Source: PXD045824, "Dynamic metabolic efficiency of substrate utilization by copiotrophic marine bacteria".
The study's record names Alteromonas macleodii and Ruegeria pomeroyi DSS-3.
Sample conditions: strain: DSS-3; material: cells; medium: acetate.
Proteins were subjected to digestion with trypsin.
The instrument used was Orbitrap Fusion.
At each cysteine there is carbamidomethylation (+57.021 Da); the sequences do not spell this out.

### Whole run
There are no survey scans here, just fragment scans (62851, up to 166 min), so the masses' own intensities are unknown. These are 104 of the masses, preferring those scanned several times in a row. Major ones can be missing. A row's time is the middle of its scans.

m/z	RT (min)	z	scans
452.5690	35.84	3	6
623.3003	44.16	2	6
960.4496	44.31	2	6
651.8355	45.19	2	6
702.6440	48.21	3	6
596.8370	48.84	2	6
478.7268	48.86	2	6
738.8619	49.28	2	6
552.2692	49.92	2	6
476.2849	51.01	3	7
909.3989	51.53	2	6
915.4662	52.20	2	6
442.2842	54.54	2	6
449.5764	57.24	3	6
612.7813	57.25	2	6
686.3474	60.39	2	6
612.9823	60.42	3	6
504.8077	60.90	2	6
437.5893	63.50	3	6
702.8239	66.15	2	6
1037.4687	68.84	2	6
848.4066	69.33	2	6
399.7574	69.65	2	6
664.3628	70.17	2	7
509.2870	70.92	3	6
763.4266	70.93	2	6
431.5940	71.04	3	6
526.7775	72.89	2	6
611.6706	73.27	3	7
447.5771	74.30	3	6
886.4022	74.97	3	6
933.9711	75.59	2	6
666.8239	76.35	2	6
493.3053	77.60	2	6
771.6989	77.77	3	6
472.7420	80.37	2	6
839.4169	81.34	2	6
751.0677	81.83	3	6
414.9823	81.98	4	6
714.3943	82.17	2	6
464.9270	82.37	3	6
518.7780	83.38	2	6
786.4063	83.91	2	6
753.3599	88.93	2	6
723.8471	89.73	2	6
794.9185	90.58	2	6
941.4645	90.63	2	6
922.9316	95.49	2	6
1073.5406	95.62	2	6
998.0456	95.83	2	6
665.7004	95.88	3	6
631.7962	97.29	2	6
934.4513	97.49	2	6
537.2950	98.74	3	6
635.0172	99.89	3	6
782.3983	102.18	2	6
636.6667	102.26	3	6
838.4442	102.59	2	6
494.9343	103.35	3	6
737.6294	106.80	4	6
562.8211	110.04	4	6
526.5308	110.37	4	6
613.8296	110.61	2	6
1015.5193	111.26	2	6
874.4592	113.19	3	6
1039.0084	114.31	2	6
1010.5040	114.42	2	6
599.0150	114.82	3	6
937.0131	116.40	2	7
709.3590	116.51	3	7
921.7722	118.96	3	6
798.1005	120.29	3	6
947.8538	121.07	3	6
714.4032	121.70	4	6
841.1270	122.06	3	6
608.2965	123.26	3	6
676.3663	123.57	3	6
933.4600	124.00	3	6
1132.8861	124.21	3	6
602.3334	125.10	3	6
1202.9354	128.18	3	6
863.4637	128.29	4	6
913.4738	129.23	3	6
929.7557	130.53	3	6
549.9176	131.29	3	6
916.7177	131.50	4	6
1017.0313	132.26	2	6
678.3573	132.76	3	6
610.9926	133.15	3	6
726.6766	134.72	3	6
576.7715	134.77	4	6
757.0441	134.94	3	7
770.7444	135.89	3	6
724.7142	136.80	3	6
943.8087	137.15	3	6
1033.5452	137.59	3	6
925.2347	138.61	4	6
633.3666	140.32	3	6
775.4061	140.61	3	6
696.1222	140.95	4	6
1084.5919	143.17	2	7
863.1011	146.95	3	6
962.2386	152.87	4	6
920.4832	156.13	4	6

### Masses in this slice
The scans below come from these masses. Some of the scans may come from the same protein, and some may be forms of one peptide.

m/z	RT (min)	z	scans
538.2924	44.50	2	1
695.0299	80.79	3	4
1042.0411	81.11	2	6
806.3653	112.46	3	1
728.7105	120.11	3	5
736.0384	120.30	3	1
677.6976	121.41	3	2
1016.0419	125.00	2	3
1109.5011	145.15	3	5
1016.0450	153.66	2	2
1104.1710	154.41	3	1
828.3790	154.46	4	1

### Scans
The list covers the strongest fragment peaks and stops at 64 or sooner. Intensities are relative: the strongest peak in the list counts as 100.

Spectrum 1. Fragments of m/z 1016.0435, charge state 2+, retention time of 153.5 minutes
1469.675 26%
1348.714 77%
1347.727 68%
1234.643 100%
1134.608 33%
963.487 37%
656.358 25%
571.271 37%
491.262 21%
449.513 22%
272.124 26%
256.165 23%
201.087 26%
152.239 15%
What it could be:
1. LAAEEGILTGISGGASLAAAMK 90%
From: Cysteine synthase B (cysK, Q5LR83)
What each peak is: 1234.643 is y14, 1347.727 is y15, 571.271 is b6, 963.487 is y11, 272.124 is AAE internal, 201.087 is AE internal, 256.165 is b3, 491.262 is y5

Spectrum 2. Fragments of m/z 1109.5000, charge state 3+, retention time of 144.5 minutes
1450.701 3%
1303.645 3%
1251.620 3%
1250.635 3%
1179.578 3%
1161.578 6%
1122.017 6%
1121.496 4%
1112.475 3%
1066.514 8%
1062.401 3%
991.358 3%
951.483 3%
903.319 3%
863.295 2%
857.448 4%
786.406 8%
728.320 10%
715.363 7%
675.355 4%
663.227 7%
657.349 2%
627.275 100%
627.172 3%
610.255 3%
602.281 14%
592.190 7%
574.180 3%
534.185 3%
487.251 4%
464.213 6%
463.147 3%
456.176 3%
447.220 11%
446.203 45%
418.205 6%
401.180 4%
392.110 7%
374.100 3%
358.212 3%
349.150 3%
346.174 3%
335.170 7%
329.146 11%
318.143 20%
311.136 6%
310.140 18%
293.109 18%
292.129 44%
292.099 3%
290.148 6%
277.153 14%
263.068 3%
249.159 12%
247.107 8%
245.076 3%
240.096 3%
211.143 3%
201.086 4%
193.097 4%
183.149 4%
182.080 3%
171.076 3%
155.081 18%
What it could be:
1. YLSTPLFEDIAAEM[Oxidation]DEAEQALSASTPGYQY 90%
From: Cysteine synthase B (cysK, Q5LR83)
What each peak is: 627.275 is y5, 446.203 is PGYQ internal, 292.129 is y2-H2O, 318.143 is PGY internal, 293.109 is y2-NH3, 310.140 is y2, 155.081 is PG internal, 277.153 is b2, 602.281 is PLFED internal, 249.159 is a2, 447.220 is b4-H2O, 329.146 is AEQ internal, 728.320 is y6, 1066.514 is b9, 392.110 is EM[Oxidation]D internal, 715.363 is PLFEDI internal, 311.136 is AEQ-H2O internal, 1161.578 is b10-H2O, 183.149 is PL-CO internal, 201.086 is AE internal, 487.251 is PLFE internal, 610.255 is y5-NH3, 346.174 is b3-H2O, 1179.578 is b10, 349.150 is GYQ internal, 951.483 is b8, 245.076 is ED internal, 1250.635 is b11, 211.143 is PL internal, 1303.645 is b12-H2O, 263.068 is M[Oxidation]D internal, 374.100 is EM[Oxidation]D-H2O internal, 182.080 is y1, 456.176 is y3-NH3, 1450.701 is b13, 463.147 is AEM[Oxidation]D internal, 358.212 is PLF internal, 657.349 is b6-H2O

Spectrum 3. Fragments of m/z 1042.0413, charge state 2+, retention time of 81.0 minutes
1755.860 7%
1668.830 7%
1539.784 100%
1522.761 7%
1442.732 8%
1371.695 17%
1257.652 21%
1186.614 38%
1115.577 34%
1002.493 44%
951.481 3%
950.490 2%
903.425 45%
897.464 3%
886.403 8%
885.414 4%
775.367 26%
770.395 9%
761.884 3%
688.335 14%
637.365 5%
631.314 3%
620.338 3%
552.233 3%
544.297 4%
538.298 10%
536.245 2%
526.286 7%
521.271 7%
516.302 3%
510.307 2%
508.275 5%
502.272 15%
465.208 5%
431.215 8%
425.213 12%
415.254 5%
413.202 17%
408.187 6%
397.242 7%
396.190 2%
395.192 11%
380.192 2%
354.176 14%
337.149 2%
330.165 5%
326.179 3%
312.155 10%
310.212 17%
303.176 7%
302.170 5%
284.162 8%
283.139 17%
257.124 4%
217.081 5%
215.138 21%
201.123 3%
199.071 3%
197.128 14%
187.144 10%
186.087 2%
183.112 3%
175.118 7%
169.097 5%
What it could be:
1. ITLSEPANAALVQSGEAQQR 99%
From: Cysteine synthase B (cysK, Q5LR83)
What each peak is: 1539.784 is y15, 903.425 is y8, 1002.493 is y9, 1186.614 is y11, 1115.577 is y10, 775.367 is y7, 1257.652 is y12, 215.138 is b2, 310.212 is b3-H2O, 1371.695 is y13, 283.139 is PAN internal, 502.272 is y4, 354.176 is PANA internal, 688.335 is y6, 197.128 is b2-H2O, 425.213 is PANAA internal, 187.144 is a2, 538.298 is PANAAL internal, 312.155 is LSE-H2O internal, 770.395 is y15^2+, 886.403 is y8-NH3, 1442.732 is y14, 431.215 is TLSE internal, 284.162 is TLS-H2O internal, 1522.761 is y15-NH3, 1755.860 is y17, 526.286 is b5-H2O, 397.242 is b4-H2O, 1668.830 is y16, 175.118 is y1, 303.176 is y2, 330.165 is LSE internal, 217.081 is SE internal, 302.170 is TLS internal, 169.097 is PA internal, 415.254 is b4, 544.297 is b5, 885.414 is y8-H2O, 257.124 is QQ internal, 201.123 is LS internal, 183.112 is LS-H2O internal, 631.314 is y5, 761.884 is y15-NH3^2+, 897.464 is b9, 516.302 is a5, 951.481 is b10-NH3, 199.071 is SE-H2O internal, 186.087 is AN internal, 950.490 is b10-H2O

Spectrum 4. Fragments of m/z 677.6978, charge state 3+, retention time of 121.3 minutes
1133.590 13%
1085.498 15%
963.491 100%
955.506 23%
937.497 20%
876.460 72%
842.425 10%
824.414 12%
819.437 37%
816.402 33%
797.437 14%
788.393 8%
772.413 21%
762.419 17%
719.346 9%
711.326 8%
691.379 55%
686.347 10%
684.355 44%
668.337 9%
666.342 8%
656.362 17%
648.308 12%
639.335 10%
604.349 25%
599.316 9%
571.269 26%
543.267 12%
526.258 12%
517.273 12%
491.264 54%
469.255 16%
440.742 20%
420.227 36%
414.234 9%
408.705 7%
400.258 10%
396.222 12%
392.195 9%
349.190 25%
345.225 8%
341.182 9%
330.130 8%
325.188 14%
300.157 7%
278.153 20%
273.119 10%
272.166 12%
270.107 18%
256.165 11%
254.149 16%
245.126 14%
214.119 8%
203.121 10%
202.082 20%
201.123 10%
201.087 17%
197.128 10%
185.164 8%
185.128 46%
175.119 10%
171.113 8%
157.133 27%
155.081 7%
The same neutral mass as scan 1, at another charge, but 32 min earlier. Recurring here: scan 1's b3, b6, y5 and y11.
What it could be:
1. LAAEEGILTGISGGASLAAAMK 99%
From: Cysteine synthase B (cysK, Q5LR83)
What each peak is: 963.491 is y11, 876.460 is y10, 691.379 is y7, 491.264 is y5, 185.128 is b2, 684.355 is b7, 819.437 is y9, 420.227 is y4, 157.133 is a2, 571.269 is b6, 349.190 is y3, 604.349 is y6, 955.506 is b10, 937.497 is b10-H2O, 202.082 is SGG internal, 278.153 is y2, 656.362 is a7, 201.087 is AE internal, 762.419 is y8, 797.437 is b8, 1133.590 is y13, 256.165 is b3, 201.123 is IS internal, 273.119 is SGGA internal, 214.119 is AAA internal, 330.130 is AEE internal, 666.342 is b7-H2O, 171.113 is GI internal, 300.157 is EGI internal

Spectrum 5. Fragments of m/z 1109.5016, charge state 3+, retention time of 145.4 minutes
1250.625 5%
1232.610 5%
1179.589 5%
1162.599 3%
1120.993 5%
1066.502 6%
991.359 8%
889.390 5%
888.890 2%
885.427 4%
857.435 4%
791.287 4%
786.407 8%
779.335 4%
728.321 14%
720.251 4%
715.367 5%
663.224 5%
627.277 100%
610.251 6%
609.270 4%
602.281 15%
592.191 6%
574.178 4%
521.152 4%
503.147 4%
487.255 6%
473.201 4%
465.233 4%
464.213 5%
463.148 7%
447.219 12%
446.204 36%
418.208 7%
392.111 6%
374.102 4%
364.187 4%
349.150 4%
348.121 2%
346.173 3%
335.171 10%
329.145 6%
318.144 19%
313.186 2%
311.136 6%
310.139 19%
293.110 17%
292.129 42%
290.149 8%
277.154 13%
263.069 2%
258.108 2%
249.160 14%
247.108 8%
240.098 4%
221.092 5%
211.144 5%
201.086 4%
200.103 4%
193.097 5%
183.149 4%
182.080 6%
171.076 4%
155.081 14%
The same precursor as scan 2. The peaks in common include that scan's b2, b9, b10, b11, y1, y2, y5 and y6.
What it could be:
1. YLSTPLFEDIAAEM[Oxidation]DEAEQALSASTPGYQY 90%
From: Cysteine synthase B (cysK, Q5LR83)
What each peak is: 627.277 is y5, 292.129 is y2-H2O, 446.204 is PGYQ internal, 310.139 is y2, 318.144 is PGY internal, 293.110 is y2-NH3, 602.281 is PLFED internal, 155.081 is PG internal, 249.160 is a2, 728.321 is y6, 277.154 is b2, 447.219 is b4-H2O, 463.148 is AEM[Oxidation]D internal, 1066.502 is b9, 487.255 is PLFE internal, 182.080 is y1, 392.111 is EM[Oxidation]D internal, 329.145 is AEQ internal, 610.251 is y5-NH3, 311.136 is AEQ-H2O internal, 1232.610 is b11-H2O, 715.367 is PLFEDI internal, 193.097 is GY-CO internal, 1250.625 is b11, 221.092 is GY internal, 211.144 is PL internal, 1179.589 is b10, 201.086 is AE internal, 364.187 is b3, 465.233 is b4, 240.098 is EQ-H2O internal, 349.150 is GYQ internal, 200.103 is QA internal, 473.201 is y3, 183.149 is PL-CO internal, 374.102 is EM[Oxidation]D-H2O internal, 521.152 is EM[Oxidation]DE internal, 346.173 is b3-H2O, 258.108 is EQ internal, 263.069 is M[Oxidation]D internal, 313.186 is QAL internal, 348.121 is AEM[Oxidation] internal

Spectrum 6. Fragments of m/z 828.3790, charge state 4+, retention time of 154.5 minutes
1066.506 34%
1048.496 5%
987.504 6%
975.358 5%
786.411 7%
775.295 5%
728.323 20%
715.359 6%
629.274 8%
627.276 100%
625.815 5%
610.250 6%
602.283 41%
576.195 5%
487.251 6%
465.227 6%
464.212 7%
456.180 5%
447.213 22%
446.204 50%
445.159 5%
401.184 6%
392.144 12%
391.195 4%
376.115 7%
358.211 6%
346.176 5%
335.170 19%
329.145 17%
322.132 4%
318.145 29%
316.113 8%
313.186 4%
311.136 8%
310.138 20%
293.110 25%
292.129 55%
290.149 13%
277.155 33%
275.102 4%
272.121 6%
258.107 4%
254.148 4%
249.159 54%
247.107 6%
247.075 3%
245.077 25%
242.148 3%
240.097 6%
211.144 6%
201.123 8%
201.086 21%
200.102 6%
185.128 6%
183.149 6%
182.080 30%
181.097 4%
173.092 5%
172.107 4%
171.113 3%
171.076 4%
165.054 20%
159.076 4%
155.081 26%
Against scan 2, this peptide measures about 15.99 Da lighter. Shared peaks include scan 2's b2, b9, y1, y2, y5 and y6.
What it could be:
1. YLSTPLFEDIAAEMDEAEQALSASTPGYQY 60%
2. anything else 40%
From: Cysteine synthase B (cysK, Q5LR83), if the peptide is right
What each peak is: 627.276 is y5, 292.129 is y2-H2O, 249.159 is a2, 446.204 is PGYQ internal, 602.283 is PLFED internal, 1066.506 is b9, 277.155 is b2, 182.080 is y1, 318.145 is PGY internal, 293.110 is y2-NH3, 310.138 is y2, 728.323 is y6, 329.145 is AEQ internal, 392.144 is FED internal, 311.136 is AEQ-H2O internal, 316.113 is DEA internal, 376.115 is EMD internal, 487.251 is PLFE internal, 272.121 is AAE internal, 358.211 is PLF internal, 610.250 is y5-NH3, 715.359 is PLFEDI internal, 1048.496 is b9-H2O, 445.159 is DEAE internal, 346.176 is b3-H2O, 456.180 is y3-NH3, 313.186 is QAL internal

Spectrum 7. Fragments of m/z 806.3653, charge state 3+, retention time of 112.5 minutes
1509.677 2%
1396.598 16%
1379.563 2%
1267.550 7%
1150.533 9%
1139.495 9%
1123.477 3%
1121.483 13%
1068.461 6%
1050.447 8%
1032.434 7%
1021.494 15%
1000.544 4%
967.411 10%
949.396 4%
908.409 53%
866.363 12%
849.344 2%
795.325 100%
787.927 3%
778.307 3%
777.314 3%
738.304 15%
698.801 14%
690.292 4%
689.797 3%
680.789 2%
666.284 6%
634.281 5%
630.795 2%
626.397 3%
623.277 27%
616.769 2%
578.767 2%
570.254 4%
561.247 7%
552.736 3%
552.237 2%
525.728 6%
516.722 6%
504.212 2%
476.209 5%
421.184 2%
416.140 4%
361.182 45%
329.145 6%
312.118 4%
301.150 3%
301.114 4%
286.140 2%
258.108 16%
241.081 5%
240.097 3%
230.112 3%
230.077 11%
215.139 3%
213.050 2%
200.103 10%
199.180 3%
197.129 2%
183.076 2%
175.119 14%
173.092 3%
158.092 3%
What it could be:
1. DNADIHEATTAQEILGDFDGER 99%
From: Cysteine synthase B (cysK, Q5LR83)
What each peak is: 795.325 is b7, 908.409 is y8, 361.182 is y3, 623.277 is y5, 258.108 is QE internal, 1396.598 is b13, 1021.494 is y9, 738.304 is y6, 175.119 is y1, 698.801 is b13^2+, 1121.483 is b11-H2O, 866.363 is b8, 230.077 is b2, 967.411 is b9, 200.103 is AQ internal, 1139.495 is b11, 1150.533 is y10, 1050.447 is b10-H2O, 1267.550 is b12, 561.247 is b11-H2O^2+, 666.284 is b6, 329.145 is AQE internal, 525.728 is b10-H2O^2+, 1068.461 is b10, 634.281 is b12^2+, 476.209 is y4, 949.396 is b9-H2O, 570.254 is b11^2+, 416.140 is b4, 301.114 is b3, 690.292 is b13-NH3^2+, 173.092 is AT internal, 240.097 is QE-H2O internal, 689.797 is b13-H2O^2+, 230.112 is QE-CO internal, 158.092 is y1-NH3, 301.150 is TAQ internal, 777.314 is b7-H2O, 1379.563 is b13-NH3, 286.140 is LGD internal, 1509.677 is b14, 630.795 is y11-H2O^2+, 849.344 is b8-NH3, 213.050 is b2-NH3

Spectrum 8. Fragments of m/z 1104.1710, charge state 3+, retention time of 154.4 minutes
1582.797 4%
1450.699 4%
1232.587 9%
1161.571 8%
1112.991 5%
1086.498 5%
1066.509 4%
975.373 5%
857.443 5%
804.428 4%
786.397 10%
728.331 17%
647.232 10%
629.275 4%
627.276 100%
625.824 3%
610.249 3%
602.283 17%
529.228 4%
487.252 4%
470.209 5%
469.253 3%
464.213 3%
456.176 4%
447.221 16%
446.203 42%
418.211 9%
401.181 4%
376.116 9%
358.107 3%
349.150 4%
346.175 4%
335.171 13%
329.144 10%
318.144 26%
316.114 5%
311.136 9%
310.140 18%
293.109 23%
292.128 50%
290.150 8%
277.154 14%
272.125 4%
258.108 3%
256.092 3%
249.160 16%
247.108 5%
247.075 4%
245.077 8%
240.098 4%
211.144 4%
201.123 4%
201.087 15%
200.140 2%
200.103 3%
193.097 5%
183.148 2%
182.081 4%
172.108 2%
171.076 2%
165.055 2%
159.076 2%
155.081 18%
Relative to scan 2, this peptide measures about 15.99 Da lighter. The peaks in common include that scan's b2, b9, b13, y1, y2, y5 and y6.
What it could be:
1. YLSTPLFEDIAAEMDEAEQALSASTPGYQY 90%
From: Cysteine synthase B (cysK, Q5LR83)
What each peak is: 627.276 is y5, 292.128 is y2-H2O, 446.203 is PGYQ internal, 318.144 is PGY internal, 293.109 is y2-NH3, 310.140 is y2, 602.283 is PLFED internal, 728.331 is y6, 447.221 is b4-H2O, 249.160 is a2, 277.154 is b2, 329.144 is AEQ internal, 311.136 is AEQ-H2O internal, 376.116 is EMD internal, 1161.571 is b10-H2O, 1086.498 is y10, 316.114 is DEA internal, 1066.509 is b9, 182.081 is y1, 1450.699 is b13, 487.252 is PLFE internal, 346.175 is b3-H2O, 804.428 is b7-H2O, 349.150 is GYQ internal, 456.176 is y3-NH3, 272.125 is AAE internal, 610.249 is y5-NH3, 358.107 is EMD-H2O internal

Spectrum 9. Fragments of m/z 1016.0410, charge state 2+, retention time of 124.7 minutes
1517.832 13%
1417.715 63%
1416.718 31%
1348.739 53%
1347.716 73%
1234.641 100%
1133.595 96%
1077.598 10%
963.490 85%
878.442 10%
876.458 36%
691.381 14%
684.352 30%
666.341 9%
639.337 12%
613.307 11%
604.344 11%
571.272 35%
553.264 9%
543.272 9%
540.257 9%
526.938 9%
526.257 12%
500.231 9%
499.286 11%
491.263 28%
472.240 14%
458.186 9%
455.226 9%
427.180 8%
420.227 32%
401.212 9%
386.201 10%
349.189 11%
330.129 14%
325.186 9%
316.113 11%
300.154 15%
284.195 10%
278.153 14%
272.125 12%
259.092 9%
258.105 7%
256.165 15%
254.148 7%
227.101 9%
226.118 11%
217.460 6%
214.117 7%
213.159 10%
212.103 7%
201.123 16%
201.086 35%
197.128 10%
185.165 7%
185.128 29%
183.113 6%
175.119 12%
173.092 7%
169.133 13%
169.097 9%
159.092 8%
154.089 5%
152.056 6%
Same neutral mass as scan 4, in a different charge state, but 3 min later. The peaks in common include that scan's y3, y4, y5, y6, y7, y10, y11 and y13.
What it could be:
1. LAAEEGILTGISGGASLAAAMK 99%
From: Cysteine synthase B (cysK, Q5LR83)
What each peak is: 1234.641 is y14, 1133.595 is y13, 963.490 is y11, 1347.716 is y15, 876.458 is y10, 571.272 is b6, 201.086 is AE internal, 420.227 is y4, 684.352 is b7, 185.128 is b2, 491.263 is y5, 201.123 is IS internal, 300.154 is EGI internal, 256.165 is b3, 691.381 is y7, 330.129 is AEE internal, 278.153 is y2, 1517.832 is y17, 272.125 is AAE internal, 604.344 is y6, 349.189 is y3, 316.113 is EEG internal, 284.195 is GIL internal, 666.341 is b7-H2O, 553.264 is b6-H2O, 259.092 is EE internal, 543.272 is a6, 214.117 is AAA internal, 173.092 is AE-CO internal, 183.113 is IS-H2O internal

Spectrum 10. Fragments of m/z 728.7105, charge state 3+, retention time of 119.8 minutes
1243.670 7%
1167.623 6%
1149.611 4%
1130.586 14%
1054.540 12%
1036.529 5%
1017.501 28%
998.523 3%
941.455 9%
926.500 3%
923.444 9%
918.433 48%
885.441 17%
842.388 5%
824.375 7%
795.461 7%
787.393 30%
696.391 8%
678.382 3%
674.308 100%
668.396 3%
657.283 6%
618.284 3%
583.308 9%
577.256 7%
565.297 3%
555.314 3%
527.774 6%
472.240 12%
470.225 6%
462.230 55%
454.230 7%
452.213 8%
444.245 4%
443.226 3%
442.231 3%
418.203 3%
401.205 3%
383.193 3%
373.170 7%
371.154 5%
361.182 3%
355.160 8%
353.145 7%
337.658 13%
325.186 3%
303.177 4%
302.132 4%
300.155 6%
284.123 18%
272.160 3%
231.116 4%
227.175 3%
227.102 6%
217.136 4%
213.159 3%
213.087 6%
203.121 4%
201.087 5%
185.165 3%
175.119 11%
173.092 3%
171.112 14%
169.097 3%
What it could be:
1. VAETAPEGSVLLVMLPDTGER 99%
From: Cysteine synthase B (cysK, Q5LR83)
What each peak is: 674.308 is y6, 462.230 is y4, 918.433 is y8, 787.393 is y7, 1017.501 is y9, 284.123 is PEG internal, 171.112 is b2, 1130.586 is y10, 337.658 is y6^2+, 472.240 is b5, 1054.540 is b11, 175.119 is y1, 583.308 is PEGSVL internal, 941.455 is b10, 923.444 is b10-H2O, 355.160 is APEG internal, 824.375 is b9-H2O, 577.256 is y5, 1243.670 is y11, 373.170 is AETA internal, 454.230 is b5-H2O, 300.155 is b3, 1167.623 is b12, 470.225 is PEGSV internal, 213.087 is PD internal, 657.283 is y6-NH3, 227.102 is PE internal, 1036.529 is b11-H2O, 371.154 is PEGS internal, 842.388 is b9, 201.087 is AE internal, 302.132 is AET internal, 231.116 is VM internal, 1149.611 is b12-H2O, 444.245 is a5, 203.121 is VM-CO internal, 213.159 is VL internal, 169.097 is AP internal, 383.193 is b4-H2O, 272.160 is a3, 401.205 is b4, 185.165 is VL-CO internal, 173.092 is TA internal, 361.182 is y3, 227.175 is LL internal
Apparently also in the isolation window: QVTPAQVQFALLPAVAEDAGR (3+), giving 303.177 is y3, 418.203 is y4, 618.284 is y6, 885.441 is y9, 998.523 is y10

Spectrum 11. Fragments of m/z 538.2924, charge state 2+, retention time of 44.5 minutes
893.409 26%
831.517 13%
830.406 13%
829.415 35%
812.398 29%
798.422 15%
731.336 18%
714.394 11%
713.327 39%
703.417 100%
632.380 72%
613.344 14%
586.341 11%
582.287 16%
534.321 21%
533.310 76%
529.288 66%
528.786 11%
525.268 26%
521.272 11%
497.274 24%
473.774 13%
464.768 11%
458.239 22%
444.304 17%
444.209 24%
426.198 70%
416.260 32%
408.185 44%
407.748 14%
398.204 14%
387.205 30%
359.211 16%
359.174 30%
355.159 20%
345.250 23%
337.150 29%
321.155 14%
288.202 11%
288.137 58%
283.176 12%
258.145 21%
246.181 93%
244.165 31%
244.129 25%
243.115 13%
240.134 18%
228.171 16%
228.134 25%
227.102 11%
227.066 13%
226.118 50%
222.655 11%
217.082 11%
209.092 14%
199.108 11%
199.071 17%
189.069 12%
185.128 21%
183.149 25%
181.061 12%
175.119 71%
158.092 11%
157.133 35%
What it could be:
1. EDKAVGMVVK 99%
From: Cysteine synthase B (cysK, Q5LR83)
What each peak is: 703.417 is y7, 246.181 is y2, 533.310 is y5, 632.380 is y6, 426.198 is b4-H2O, 529.288 is prec-H2O^2+, 288.137 is VGM internal, 713.327 is b7-H2O, 416.260 is y8^2+, 387.205 is VGMV internal, 359.174 is AVGM internal, 812.398 is b8-H2O, 525.268 is b5-H2O, 244.129 is DK internal, 228.134 is AVG internal, 444.209 is b4, 345.250 is y3, 355.159 is b3-H2O, 731.336 is b7, 582.287 is b6-H2O, 228.171 is y2-H2O, 407.748 is y8-NH3^2+, 831.517 is y8, 830.406 is b8, 227.066 is b2-H2O, 473.774 is y9^2+, 189.069 is GM internal, 464.768 is y9-H2O^2+, 217.082 is a2

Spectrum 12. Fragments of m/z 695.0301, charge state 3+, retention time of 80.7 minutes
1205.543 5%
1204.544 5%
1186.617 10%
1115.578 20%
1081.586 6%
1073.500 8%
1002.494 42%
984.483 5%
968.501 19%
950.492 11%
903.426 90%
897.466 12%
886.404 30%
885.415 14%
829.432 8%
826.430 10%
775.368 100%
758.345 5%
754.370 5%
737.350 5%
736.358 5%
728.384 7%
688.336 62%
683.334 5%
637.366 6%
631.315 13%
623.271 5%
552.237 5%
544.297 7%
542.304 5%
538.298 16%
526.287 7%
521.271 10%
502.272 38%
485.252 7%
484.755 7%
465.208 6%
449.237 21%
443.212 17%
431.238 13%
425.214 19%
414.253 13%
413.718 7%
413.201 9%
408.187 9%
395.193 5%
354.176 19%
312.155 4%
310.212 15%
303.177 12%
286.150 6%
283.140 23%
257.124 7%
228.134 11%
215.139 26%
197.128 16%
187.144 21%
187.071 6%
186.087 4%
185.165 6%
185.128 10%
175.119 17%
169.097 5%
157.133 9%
The same neutral mass as scan 3, in a different charge state and at about the same time. Recurring here: scan 3's y4, y5, y6, y7, y8, y9, y10 and y11.
What it could be:
1. ITLSEPANAALVQSGEAQQR 99%
From: Cysteine synthase B (cysK, Q5LR83)
What each peak is: 775.368 is y7, 903.426 is y8, 688.336 is y6, 1002.494 is y9, 502.272 is y4, 886.404 is y8-NH3, 215.139 is b2, 283.140 is PAN internal, 187.144 is a2, 1115.578 is y10, 425.214 is PANAA internal, 354.176 is PANA internal, 968.501 is b10, 175.119 is y1, 443.212 is y8-H2O^2+, 538.298 is PANAAL internal, 197.128 is b2-H2O, 310.212 is b3-H2O, 885.415 is y8-H2O, 431.238 is y3, 631.315 is y5, 303.177 is y2, 897.466 is b9, 228.134 is VQ internal, 950.492 is b10-H2O, 826.430 is b8, 185.128 is AL internal, 1186.617 is y11, 157.133 is AL-CO internal, 544.297 is b5, 257.124 is QQ internal, 526.287 is b5-H2O, 286.150 is y2-NH3, 187.071 is GE internal, 1081.586 is b11, 169.097 is PA internal, 758.345 is y7-NH3, 984.483 is y9-H2O, 186.087 is AN internal

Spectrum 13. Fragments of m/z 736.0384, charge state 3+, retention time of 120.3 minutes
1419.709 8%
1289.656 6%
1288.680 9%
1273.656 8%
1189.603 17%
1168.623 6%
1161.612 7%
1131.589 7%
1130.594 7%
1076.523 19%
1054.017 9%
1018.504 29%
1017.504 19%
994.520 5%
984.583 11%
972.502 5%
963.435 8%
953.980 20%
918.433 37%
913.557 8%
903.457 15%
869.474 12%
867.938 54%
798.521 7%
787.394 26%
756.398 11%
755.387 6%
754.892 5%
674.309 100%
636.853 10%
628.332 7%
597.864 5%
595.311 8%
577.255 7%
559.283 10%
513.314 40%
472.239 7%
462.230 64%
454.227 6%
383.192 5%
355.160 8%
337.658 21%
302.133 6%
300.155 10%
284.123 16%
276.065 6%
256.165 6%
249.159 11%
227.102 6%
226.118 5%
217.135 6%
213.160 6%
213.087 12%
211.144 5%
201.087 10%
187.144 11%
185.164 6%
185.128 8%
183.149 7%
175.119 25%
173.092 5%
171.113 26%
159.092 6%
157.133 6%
Compared with scan 10, the neutral mass is about 21.98 Da heavier. The peaks in common include scan 10's y4, y5, y6, y6^2+, y7, y8, y9 and y10. Shifted by that mass: scan 10's b10 to 963.435, b11 to 1076.523, b12 to 1189.603.
What it could be:
1. VAETAPEGSVLLVMLPDTGER with a sodium ion in place of a proton (+21.982 Da); the site is not settled 90%
From: Cysteine synthase B (cysK, Q5LR83)
What each peak is: 674.309 is y6, 462.230 is y4, 867.938 is y16^2+, 918.433 is y8, 1018.504 is y19^2+, 171.113 is b2, 787.394 is y7, 175.119 is y1, 337.658 is y6^2+, 953.980 is y18^2+, 1017.504 is y9, 1076.523 is b11, 1189.603 is b12, 284.123 is AET-H2O internal, 903.457 is y17^2+, 213.087 is PD internal, 201.087 is AE internal, 300.155 is b3, 1288.680 is b13, 1054.017 is y20^2+, 963.435 is b10, 1419.709 is b14, 577.255 is y5, 1161.612 is a12, 183.149 is LP-CO internal, 1131.589 is y10 iso1, 472.239 is b5, 1130.594 is y10, 454.227 is b5-H2O, 185.164 is VL-CO internal, 213.160 is VL internal, 302.133 is AET internal, 211.144 is LP internal, 383.192 is b4-H2O, 173.092 is TA internal

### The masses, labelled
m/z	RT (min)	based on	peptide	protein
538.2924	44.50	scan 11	EDKAVGMVVK	cysK
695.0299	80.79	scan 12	ITLSEPANAALVQSGEAQQR	cysK
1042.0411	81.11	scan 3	ITLSEPANAALVQSGEAQQR	cysK
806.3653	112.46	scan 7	DNADIHEATTAQEILGDFDGER	cysK
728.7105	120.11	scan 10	VAETAPEGSVLLVMLPDTGER	cysK
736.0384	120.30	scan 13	VAETAPEGSVLLVMLPDTGER plus a sodium ion in place of a proton (+21.982 Da), site not determined	cysK
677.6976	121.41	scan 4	LAAEEGILTGISGGASLAAAMK	cysK
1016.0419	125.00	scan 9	LAAEEGILTGISGGASLAAAMK	cysK
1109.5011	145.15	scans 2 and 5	YLSTPLFEDIAAEM[Oxidation]DEAEQALSASTPGYQY	cysK
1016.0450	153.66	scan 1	LAAEEGILTGISGGASLAAAMK	cysK
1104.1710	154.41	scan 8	YLSTPLFEDIAAEMDEAEQALSASTPGYQY	cysK
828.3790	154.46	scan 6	YLSTPLFEDIAAEMDEAEQALSASTPGYQY (uncertain)	cysK, if the peptide is right

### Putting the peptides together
- Scans 1, 2, 3, 4, 5, 7, 8, 9, 10, 11, 12 and 13: 6 peptides of Cysteine synthase B (cysK, Q5LR83). These scans cover residues 126-135, 155-176, 206-225 and 282-354 of its 354 residues. Scan 6 may belong here too.